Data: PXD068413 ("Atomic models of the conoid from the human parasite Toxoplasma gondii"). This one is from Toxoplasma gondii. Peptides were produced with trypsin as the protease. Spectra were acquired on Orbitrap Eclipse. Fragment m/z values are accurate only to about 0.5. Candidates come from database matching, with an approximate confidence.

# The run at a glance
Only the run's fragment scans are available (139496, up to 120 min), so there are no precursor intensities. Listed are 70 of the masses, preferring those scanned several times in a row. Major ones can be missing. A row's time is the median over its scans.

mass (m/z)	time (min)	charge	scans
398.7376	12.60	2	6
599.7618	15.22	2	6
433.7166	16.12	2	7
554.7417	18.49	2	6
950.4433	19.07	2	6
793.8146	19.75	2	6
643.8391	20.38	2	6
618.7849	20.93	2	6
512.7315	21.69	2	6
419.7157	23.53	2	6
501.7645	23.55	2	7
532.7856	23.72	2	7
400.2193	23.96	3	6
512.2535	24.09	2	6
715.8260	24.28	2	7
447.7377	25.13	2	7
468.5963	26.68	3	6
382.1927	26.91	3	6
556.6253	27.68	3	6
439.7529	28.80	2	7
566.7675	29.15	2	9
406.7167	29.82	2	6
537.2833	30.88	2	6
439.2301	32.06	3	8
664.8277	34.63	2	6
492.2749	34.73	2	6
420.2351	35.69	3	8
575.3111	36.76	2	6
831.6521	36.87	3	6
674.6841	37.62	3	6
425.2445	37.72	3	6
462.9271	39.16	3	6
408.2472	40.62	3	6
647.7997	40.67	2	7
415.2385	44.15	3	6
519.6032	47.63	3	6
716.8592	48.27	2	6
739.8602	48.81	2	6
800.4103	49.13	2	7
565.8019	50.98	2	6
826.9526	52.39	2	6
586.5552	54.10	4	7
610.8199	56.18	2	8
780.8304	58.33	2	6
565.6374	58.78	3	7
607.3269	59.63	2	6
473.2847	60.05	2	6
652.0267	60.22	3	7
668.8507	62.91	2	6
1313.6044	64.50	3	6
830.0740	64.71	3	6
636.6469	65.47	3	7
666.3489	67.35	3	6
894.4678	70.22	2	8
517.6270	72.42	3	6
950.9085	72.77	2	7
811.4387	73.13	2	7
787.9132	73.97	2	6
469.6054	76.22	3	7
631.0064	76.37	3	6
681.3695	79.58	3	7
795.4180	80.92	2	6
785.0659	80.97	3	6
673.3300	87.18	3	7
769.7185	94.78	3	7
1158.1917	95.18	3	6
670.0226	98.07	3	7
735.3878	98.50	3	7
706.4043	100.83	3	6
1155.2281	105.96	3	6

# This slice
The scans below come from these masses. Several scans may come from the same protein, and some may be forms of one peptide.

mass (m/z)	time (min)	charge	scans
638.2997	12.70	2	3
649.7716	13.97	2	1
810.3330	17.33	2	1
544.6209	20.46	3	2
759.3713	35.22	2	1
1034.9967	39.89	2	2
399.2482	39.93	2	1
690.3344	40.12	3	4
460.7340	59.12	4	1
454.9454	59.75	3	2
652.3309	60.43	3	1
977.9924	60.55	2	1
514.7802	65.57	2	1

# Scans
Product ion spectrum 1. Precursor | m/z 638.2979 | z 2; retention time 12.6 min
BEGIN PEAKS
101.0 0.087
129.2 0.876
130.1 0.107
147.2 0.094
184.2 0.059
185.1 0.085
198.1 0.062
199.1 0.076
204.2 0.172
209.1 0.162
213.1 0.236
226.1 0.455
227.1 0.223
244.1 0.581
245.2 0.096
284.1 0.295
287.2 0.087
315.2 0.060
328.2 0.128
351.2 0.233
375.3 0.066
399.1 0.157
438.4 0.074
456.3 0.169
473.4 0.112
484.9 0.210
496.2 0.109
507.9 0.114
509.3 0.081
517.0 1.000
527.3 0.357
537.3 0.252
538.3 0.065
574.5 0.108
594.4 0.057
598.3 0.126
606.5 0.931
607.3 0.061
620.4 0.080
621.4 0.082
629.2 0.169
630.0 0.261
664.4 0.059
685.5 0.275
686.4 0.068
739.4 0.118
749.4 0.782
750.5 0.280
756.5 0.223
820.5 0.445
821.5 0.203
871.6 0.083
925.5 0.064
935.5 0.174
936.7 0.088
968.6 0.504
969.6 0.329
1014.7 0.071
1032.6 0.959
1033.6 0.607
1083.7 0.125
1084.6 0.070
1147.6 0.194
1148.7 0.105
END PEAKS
First choice: KDPDAPDSVM[Oxidation]GK
Estimated probability: 0.99
Runners-up: none
Fragment matches: y1-H2O (129.2) | y1 (147.2) | y2 (204.2) | b2-H2O (226.1) | b2 (244.1) | y3 (351.2) | y7++ (375.3) | b4-H2O (438.4) | b4 (456.3) | y10-H2O++ (507.9) | b5-H2O (509.3) | y10++ (517.0) | b5 (527.3) | y5 (537.3) | y5 isotope (538.3) | y11++ (574.5) | precursor-H2O++ (629.2) | b7 (739.4) | y7 (749.4) | y7 isotope (750.5) | y8 (820.5) | y8 isotope (821.5) | b9 (925.5) | y9 (935.5) | y9 isotope (936.7) | y10 (1032.6) | y10 isotope (1033.6) | y11 (1147.6) | y11 isotope (1148.7)

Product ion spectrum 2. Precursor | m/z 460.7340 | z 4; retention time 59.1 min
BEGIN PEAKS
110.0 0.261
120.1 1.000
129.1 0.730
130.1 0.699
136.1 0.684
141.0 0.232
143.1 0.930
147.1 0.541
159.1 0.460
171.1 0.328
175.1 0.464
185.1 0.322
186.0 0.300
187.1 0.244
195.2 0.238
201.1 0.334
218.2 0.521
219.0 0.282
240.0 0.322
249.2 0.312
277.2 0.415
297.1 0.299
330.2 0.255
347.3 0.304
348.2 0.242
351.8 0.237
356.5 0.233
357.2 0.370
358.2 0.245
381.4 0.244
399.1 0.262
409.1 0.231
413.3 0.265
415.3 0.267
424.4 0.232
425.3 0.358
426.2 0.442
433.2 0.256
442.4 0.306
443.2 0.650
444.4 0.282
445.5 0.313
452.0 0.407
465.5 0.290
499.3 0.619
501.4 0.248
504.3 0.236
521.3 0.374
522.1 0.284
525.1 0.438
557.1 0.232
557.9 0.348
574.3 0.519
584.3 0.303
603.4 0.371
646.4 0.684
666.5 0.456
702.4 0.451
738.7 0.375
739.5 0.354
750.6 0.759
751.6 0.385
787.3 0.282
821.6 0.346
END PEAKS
First choice: GLPPSGSWQDLKDHFR
Estimated probability: 0.90
Runners-up: none
Fragment matches: imm. H (110.0) | imm. F (120.1) | a2 (143.1) | imm. W (159.1) | b2 (171.1) | y1 (175.1) | y5++ (351.8) | b10-H2O++ (504.3) | y13+++ (525.1) | y4 (574.3) | y10++ (666.5) | y5 (702.4) | y12++ (738.7) | y13++ (787.3)

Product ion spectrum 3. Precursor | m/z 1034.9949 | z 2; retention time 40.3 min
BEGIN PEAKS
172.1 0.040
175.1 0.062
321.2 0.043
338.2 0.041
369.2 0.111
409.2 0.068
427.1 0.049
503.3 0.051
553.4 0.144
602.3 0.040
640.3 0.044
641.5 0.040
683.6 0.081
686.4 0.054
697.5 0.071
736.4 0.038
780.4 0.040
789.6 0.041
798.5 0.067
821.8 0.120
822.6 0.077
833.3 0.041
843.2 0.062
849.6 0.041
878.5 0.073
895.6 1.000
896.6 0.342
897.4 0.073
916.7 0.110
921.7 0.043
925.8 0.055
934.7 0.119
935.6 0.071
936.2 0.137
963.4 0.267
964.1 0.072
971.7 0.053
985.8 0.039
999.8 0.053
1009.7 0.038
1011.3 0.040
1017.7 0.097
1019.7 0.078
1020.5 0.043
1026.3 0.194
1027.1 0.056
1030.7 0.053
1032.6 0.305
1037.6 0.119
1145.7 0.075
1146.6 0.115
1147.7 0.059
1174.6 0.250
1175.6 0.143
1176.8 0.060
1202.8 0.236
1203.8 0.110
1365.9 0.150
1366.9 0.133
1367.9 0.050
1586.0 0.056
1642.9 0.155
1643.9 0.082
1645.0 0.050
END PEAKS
First choice: SGGPGAGGYYGLHPTGSPSPPR
Estimated probability: 0.99
Runners-up: none
Fragment matches: y1 (175.1) | b5-H2O (338.2) | y3 (369.2) | b6-H2O (409.2) | y5 (553.4) | y6 (640.3) | y13++ (683.6) | b9-H2O (686.4) | y7 (697.5) | y8 (798.5) | y16++ (821.8) | y9-NH3 (878.5) | y9 (895.6) | y9 isotope (896.6) | y19++ (934.7) | y20++ (963.4) | precursor-H2O++ (1026.3) | y10 (1032.6) | b12 (1037.6) | y11 (1145.7) | a13 (1146.6) | b13 (1174.6) | b13 isotope (1175.6) | y12 (1202.8) | y12 isotope (1203.8) | y13 (1365.9) | y13 isotope (1366.9) | y15 (1586.0) | y16 (1642.9) | y16 isotope (1643.9)

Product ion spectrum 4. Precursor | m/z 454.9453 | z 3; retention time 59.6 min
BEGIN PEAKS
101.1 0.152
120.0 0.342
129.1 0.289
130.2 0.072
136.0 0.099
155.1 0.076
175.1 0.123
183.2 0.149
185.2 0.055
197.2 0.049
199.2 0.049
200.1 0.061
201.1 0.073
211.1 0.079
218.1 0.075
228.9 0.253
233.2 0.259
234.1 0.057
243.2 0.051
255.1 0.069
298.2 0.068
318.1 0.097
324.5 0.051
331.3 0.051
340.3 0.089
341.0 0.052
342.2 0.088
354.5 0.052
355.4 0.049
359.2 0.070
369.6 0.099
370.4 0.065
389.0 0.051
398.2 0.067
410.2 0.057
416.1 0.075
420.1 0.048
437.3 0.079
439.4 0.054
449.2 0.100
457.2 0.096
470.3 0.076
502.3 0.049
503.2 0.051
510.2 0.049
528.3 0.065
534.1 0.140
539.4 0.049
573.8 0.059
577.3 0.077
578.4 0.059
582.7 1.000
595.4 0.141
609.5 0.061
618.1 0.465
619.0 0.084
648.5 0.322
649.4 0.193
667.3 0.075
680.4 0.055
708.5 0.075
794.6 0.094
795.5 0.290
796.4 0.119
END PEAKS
First choice: GAAPLRVEIPLAR
Estimated probability: 0.90
Runners-up: none
Fragment matches: a2 (101.1) | b2 (129.1) | y1 (175.1) | b3 (200.1) | y4++ (228.9) | y3-NH3 (342.2) | y3 (359.2) | b5 (410.2) | precursor-H2O+++ (449.2) | y9++ (534.1) | y10++ (582.7) | y11++ (618.1) | b8 (794.6)

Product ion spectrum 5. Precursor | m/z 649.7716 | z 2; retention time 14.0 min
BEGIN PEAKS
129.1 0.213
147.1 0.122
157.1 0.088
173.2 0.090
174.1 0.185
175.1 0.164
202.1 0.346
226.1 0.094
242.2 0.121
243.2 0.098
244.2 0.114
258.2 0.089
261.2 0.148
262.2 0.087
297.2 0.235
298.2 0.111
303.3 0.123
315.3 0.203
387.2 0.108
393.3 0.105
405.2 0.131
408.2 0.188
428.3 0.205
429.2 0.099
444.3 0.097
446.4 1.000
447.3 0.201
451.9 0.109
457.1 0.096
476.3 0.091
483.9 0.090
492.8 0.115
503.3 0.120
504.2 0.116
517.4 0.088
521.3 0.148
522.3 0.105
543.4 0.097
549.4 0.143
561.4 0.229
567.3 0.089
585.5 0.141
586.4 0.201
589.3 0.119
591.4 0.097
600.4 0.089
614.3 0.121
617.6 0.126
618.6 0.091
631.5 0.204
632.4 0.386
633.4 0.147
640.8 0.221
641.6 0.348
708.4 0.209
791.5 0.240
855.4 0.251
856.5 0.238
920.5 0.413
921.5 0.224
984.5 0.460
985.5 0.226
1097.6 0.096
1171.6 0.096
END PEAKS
First choice: NSIEM[Oxidation]M[Oxidation]DPSSR
Estimated probability: 0.99
Runners-up: none
Fragment matches: a2 (174.1) | b2 (202.1) | b3-H2O (297.2) | b3 (315.3) | y4-H2O or y7++ (428.3) | b4 (444.3) | y4 (446.4) | y4 isotope (447.3) | y8++ (492.8) | y5-H2O (543.4) | y9++ (549.4) | y5 (561.4) | b5 (591.4) | precursor-H2O++ (640.8) | y6 (708.4) | y7 (855.4) | y8 (984.5) | y8 isotope (985.5) | y9 (1097.6)

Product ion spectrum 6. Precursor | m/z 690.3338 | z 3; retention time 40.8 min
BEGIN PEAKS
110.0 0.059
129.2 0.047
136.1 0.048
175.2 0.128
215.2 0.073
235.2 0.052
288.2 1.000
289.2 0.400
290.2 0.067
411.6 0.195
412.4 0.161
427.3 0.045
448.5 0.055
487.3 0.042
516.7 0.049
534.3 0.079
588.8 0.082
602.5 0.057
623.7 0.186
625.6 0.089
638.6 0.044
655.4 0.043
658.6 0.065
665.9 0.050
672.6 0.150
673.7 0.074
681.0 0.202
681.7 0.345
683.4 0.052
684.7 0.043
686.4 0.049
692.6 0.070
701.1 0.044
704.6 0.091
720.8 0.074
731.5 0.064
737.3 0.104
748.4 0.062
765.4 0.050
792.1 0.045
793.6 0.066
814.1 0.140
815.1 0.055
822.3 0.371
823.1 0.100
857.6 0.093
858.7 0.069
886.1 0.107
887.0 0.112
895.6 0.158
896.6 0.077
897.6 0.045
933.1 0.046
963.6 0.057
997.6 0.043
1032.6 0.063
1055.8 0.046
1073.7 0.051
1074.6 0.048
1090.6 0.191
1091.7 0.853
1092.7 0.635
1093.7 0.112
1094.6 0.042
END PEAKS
The same neutral mass as scan 3, at another charge. Recurring here: that scan's y1, y9, y10, y13++ and y16++.
First choice: SGGPGAGGYYGLHPTGSPSPPR
Estimated probability: 0.90
Runners-up: none
Fragment matches: imm. Y (136.1) | y1 (175.2) | b6 (427.3) | y9++ (448.5) | y19+++ (623.7) | y13++ (683.4) | b9-H2O (686.4) | b9 (704.6) | y15++ (793.6) | y16++ (822.3) | y17++ (857.6) | y18++ (886.1) | y9 (895.6) | y9 isotope (896.6) | y10 (1032.6)

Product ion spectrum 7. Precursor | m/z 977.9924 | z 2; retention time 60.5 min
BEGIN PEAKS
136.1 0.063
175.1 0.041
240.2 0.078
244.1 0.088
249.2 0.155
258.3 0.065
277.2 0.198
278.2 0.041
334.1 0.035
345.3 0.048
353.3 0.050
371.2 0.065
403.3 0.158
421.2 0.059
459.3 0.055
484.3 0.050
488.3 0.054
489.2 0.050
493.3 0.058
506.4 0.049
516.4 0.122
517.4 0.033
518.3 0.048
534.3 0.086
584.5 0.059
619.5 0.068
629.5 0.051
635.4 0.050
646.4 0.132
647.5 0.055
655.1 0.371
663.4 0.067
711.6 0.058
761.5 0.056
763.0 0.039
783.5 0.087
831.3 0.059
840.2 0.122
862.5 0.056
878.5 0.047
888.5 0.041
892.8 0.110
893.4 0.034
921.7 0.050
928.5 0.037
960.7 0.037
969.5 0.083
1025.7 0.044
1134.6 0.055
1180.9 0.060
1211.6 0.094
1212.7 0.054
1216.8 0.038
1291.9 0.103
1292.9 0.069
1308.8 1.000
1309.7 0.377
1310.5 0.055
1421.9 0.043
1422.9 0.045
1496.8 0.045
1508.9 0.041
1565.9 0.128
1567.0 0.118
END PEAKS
First choice: IYIGSLPGEYTDKDVER
Estimated probability: 0.99
Runners-up: none
Fragment matches: imm. Y (136.1) | y1 (175.1) | a2 (249.2) | b2 (277.2) | y3 (403.3) | a5 (506.4) | b5-H2O (516.4) | b5-H2O isotope (517.4) | y4 (518.3) | b5 (534.3) | a6 (619.5) | y5 (646.4) | y11++ (655.1) | y12++ (711.6) | y6 (761.5) | b8-H2O or y14++ (783.5) | y15++ (840.2) | y7 (862.5) | y16++ (921.7) | y8 (1025.7) | y10 (1211.6) | y10 isotope (1212.7) | y11 (1308.8) | y12 (1421.9) | y12 isotope (1422.9) | y13 (1508.9) | y14 (1565.9) | y14 isotope (1567.0)

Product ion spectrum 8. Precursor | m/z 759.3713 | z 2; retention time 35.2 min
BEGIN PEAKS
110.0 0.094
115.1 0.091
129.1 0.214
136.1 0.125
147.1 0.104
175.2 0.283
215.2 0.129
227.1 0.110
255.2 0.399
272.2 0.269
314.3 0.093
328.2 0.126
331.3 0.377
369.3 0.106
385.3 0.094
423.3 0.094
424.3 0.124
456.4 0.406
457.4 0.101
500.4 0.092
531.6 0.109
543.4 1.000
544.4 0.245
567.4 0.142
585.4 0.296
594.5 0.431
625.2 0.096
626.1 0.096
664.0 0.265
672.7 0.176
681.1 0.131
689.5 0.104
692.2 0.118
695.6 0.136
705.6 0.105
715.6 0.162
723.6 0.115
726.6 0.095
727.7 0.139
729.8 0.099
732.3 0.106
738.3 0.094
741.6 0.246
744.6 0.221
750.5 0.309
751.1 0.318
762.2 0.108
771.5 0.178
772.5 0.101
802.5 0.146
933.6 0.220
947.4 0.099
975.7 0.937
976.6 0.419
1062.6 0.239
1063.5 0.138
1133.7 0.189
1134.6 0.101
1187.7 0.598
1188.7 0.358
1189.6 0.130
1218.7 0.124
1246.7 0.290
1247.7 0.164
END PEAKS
First choice: SSRPDGFGEEALPR
Estimated probability: 0.99
Runners-up: none
Fragment matches: a2 (147.1) | b2 or y1 (175.2) | y2-NH3 (255.2) | y2 (272.2) | b3-NH3 (314.3) | b3 (331.3) | y3 (385.3) | y4 (456.4) | y4 isotope (457.4) | b5 (543.4) | b5 isotope (544.4) | b11++ or y5-H2O (567.4) | y5 (585.4) | y11++ (594.5) | y12++ or b13++ (672.7) | precursor-H2O++ (750.5) | y7 (771.5) | y7 isotope (772.5) | b9 (933.6) | y9 (975.7) | y9 isotope (976.6) | b10 (1062.6) | b10 isotope (1063.5) | b11 (1133.7) | b11 isotope (1134.6) | y11 (1187.7) | y11 isotope (1188.7) | b12 (1246.7) | b12 isotope (1247.7)

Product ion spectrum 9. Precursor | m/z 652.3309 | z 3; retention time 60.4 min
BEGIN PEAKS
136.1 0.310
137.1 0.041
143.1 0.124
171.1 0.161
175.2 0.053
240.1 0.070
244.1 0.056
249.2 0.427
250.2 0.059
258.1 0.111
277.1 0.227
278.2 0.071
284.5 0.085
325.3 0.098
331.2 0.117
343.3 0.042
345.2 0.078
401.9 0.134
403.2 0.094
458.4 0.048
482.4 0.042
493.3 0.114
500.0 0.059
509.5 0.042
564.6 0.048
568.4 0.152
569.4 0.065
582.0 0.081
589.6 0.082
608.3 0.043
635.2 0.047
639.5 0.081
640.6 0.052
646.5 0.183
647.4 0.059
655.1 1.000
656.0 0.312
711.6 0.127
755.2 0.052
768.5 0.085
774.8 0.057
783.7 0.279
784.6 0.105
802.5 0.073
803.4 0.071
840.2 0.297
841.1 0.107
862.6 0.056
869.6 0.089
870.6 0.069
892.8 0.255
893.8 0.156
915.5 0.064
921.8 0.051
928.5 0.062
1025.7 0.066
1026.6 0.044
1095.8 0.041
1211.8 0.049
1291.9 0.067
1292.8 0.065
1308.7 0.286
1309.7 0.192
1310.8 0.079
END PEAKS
The same neutral mass as scan 7, in a different charge state and at about the same time. The peaks in common include that scan's y7, y8, y10, y11, y11++, y12++, y15++ and y16++.
First choice: IYIGSLPGEYTDKDVER
Estimated probability: 0.99
Runners-up: none
Fragment matches: imm. Y (136.1) | y1 (175.2) | a2 (249.2) | b2 (277.1) | y3 (403.2) | y11++ (655.1) | y12++ (711.6) | y13++ (755.2) | y14++ (783.7) | y15++ (840.2) | y7 (862.6) | y16++ (921.8) | y8 (1025.7) | y8 isotope (1026.6) | y10 (1211.8) | y11 (1308.7)

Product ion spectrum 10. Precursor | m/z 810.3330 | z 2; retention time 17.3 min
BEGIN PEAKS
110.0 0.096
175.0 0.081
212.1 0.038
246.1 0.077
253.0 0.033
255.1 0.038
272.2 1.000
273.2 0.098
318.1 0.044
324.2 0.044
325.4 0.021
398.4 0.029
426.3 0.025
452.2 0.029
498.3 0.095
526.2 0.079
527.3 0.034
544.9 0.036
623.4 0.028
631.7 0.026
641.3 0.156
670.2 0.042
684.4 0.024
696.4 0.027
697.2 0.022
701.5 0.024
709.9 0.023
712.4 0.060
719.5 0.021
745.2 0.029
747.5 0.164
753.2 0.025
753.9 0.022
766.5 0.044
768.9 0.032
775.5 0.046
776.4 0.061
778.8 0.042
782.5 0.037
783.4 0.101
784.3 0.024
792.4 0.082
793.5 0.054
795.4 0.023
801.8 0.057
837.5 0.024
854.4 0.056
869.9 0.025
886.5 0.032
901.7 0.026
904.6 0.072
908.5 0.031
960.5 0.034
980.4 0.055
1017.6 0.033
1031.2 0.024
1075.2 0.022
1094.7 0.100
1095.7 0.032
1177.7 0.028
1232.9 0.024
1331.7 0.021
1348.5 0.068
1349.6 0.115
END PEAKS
First choice: SDDAHDAAAYDTDPR
Estimated probability: 0.99
Runners-up: none
Fragment matches: imm. H (110.0) | a2 or y1 (175.0) | y2-NH3 (255.1) | y2 (272.2) | b3 (318.1) | a5 (498.3) | b5 (526.2) | b5 isotope (527.3) | b6-H2O (623.4) | b6 (641.3) | a7 (684.4) | b7 (712.4) | y6 (766.5) | b8 (783.4) | b8 isotope (784.3) | y7 (837.5) | b9 (854.4) | y8 (908.5) | y10 (1094.7) | y10 isotope (1095.7) | b13 (1348.5)

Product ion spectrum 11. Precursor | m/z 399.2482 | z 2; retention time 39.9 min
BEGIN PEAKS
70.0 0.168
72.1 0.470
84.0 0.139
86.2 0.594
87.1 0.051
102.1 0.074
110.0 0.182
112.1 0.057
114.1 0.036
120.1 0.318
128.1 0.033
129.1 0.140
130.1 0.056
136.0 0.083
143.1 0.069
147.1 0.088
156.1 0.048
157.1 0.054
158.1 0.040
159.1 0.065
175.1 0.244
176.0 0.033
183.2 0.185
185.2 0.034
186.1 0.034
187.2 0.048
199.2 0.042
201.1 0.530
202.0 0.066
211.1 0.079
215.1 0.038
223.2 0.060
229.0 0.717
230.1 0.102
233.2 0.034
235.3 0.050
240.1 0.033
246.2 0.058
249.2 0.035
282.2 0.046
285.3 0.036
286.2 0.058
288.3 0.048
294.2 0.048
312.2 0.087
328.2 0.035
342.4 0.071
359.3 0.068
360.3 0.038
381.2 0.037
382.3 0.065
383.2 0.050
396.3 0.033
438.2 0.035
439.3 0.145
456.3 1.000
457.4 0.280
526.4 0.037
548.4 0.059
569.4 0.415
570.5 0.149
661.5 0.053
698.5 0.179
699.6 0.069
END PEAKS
First choice: VEIPLAR
Estimated probability: 0.98
Runners-up: none
Fragment matches: imm. P (70.0) | imm. L/I (86.2) | y1 (175.1) | a2 (201.1) | b2-H2O (211.1) | y4++ or b2 (229.0) | y2 (246.2) | y3 (359.3) | b4 (439.3) | y4 (456.3) | y4 isotope (457.4) | y5 (569.4) | y5 isotope (570.5) | y6 (698.5) | y6 isotope (699.6)

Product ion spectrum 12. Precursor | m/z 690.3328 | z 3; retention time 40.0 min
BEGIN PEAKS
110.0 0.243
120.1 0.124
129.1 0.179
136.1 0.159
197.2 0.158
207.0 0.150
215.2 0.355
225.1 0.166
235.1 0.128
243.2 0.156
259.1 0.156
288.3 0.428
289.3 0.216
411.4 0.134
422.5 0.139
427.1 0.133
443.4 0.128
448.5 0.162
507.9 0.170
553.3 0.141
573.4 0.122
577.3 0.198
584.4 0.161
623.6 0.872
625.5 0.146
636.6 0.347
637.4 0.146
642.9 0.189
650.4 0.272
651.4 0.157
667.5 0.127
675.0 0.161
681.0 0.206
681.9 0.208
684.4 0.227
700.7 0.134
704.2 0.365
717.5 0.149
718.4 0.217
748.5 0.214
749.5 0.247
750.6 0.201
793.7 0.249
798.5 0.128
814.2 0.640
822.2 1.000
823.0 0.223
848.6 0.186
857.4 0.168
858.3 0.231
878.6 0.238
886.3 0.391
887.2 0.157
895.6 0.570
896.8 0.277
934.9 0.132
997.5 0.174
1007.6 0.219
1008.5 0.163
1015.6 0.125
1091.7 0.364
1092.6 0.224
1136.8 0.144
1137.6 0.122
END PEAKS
The same neutral mass as scan 3, at another charge and at about the same time. Shared peaks include scan 3's y5, y8, y9, y16++ and y19++.
First choice: SGGPGAGGYYGLHPTGSPSPPR
Estimated probability: 0.99
Runners-up: none
Fragment matches: imm. H (110.0) | imm. Y (136.1) | b6 (427.1) | y9++ (448.5) | y5 (553.3) | y11++ (573.4) | y19+++ (623.6) | b14++ (636.6) | precursor-H2O+++ (684.4) | b9 (704.2) | y15++ (793.7) | y8 (798.5) | y16++ (822.2) | y17++ (857.4) | y18++ (886.3) | y9 (895.6) | y9 isotope (896.8) | y19++ (934.9) | y10-NH3 (1015.6)

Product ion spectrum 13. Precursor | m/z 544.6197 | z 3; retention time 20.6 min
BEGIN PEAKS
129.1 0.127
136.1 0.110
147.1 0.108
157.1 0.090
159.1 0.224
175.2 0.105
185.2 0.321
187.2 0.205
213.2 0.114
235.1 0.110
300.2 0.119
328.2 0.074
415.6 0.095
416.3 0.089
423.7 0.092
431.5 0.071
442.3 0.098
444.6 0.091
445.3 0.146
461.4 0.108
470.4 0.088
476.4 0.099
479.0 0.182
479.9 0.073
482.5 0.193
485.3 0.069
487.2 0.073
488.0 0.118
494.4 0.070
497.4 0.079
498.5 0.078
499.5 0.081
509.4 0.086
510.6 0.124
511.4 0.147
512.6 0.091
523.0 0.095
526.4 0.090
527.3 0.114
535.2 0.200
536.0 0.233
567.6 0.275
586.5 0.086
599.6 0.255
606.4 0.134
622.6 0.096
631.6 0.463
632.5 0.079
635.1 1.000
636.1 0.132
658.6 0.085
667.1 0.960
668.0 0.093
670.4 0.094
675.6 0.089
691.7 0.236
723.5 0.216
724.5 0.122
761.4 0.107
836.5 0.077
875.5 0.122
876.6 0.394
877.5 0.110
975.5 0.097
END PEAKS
First choice: DAIAQLHGRPPPGM[Oxidation]R
Estimated probability: 0.99
Runners-up: none
Fragment matches: y1-H2O (157.1) | a2 (159.1) | y1 (175.2) | b2 (187.2) | b3 (300.2) | y8++ (442.3) | y4 (476.4) | y9++ (510.6) | y10++ (567.6) | y11++ (631.6) | y12++ (667.1) | y6 (670.4) | y13++ (723.5)

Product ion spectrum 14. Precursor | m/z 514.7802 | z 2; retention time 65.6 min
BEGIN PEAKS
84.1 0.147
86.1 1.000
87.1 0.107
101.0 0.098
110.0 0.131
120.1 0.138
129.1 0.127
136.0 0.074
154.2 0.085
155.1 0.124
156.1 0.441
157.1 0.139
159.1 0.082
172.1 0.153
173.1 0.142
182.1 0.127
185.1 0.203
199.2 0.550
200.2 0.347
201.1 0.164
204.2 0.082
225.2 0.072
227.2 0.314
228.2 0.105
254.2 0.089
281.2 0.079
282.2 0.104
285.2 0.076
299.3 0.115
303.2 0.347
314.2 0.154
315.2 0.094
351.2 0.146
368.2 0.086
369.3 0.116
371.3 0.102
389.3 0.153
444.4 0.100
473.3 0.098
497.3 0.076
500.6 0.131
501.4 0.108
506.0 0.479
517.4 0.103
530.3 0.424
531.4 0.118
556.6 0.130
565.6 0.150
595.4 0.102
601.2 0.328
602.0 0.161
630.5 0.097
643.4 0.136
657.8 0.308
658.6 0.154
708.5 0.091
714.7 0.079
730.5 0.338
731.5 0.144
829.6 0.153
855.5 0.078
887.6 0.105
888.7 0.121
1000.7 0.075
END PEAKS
First choice: QAVSLGGIFH
Estimated probability: 0.99
Runners-up: none
Fragment matches: imm. L/I (86.1) | imm. H (110.0) | imm. F (120.1) | y1 (156.1) | a2 (172.1) | b2-H2O (182.1) | b3-H2O (281.2) | b3-NH3 (282.2) | y2-H2O (285.2) | b3 (299.3) | y2 (303.2) | b4-H2O (368.2) | b4-NH3 (369.3) | y4 (473.3) | precursor-H2O++ (506.0) | y5 (530.3) | y5 isotope (531.4) | b7-H2O (595.4) | y6 (643.4) | b8-H2O (708.5) | y7 (730.5) | y7 isotope (731.5) | y8 (829.6) | b9-H2O (855.5)

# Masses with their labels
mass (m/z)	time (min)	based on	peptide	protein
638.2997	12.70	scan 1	KDPDAPDSVM[Oxidation]GK	RNA recognition motif-containing protein (A0A7J6JU32)
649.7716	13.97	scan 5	NSIEM[Oxidation]M[Oxidation]DPSSR	RNA recognition motif-containing protein (A0A7J6JU32)
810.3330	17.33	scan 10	SDDAHDAAAYDTDPR	RNA recognition motif-containing protein (A0A7J6JU32)
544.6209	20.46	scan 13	DAIAQLHGRPPPGM[Oxidation]R	RNA recognition motif-containing protein (A0A7J6JU32)
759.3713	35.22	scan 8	SSRPDGFGEEALPR	RNA recognition motif-containing protein (A0A7J6JU32)
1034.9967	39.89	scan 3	SGGPGAGGYYGLHPTGSPSPPR	RNA recognition motif-containing protein (A0A7J6JU32)
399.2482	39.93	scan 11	VEIPLAR	RNA recognition motif-containing protein (A0A7J6JU32)
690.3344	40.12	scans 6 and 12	SGGPGAGGYYGLHPTGSPSPPR	RNA recognition motif-containing protein (A0A7J6JU32)
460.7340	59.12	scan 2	GLPPSGSWQDLKDHFR	RNA recognition motif-containing protein (A0A7J6JU32)
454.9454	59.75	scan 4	GAAPLRVEIPLAR	RNA recognition motif-containing protein (A0A7J6JU32)
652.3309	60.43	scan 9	IYIGSLPGEYTDKDVER	RNA recognition motif-containing protein (A0A7J6JU32)
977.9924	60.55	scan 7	IYIGSLPGEYTDKDVER	RNA recognition motif-containing protein (A0A7J6JU32)
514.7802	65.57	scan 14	QAVSLGGIFH	ROM6

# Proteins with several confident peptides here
- Scans 1, 2, 3, 4, 5, 6, 7, 8, 9, 10, 11, 12 and 13: 10 peptides of RNA recognition motif-containing protein (TGRH88_059450, A0A7J6JU32). These scans cover residues 17-33, 68-109, 124-139, 151-162, 208-222, 250-260 and 263-284 of its 351 residues.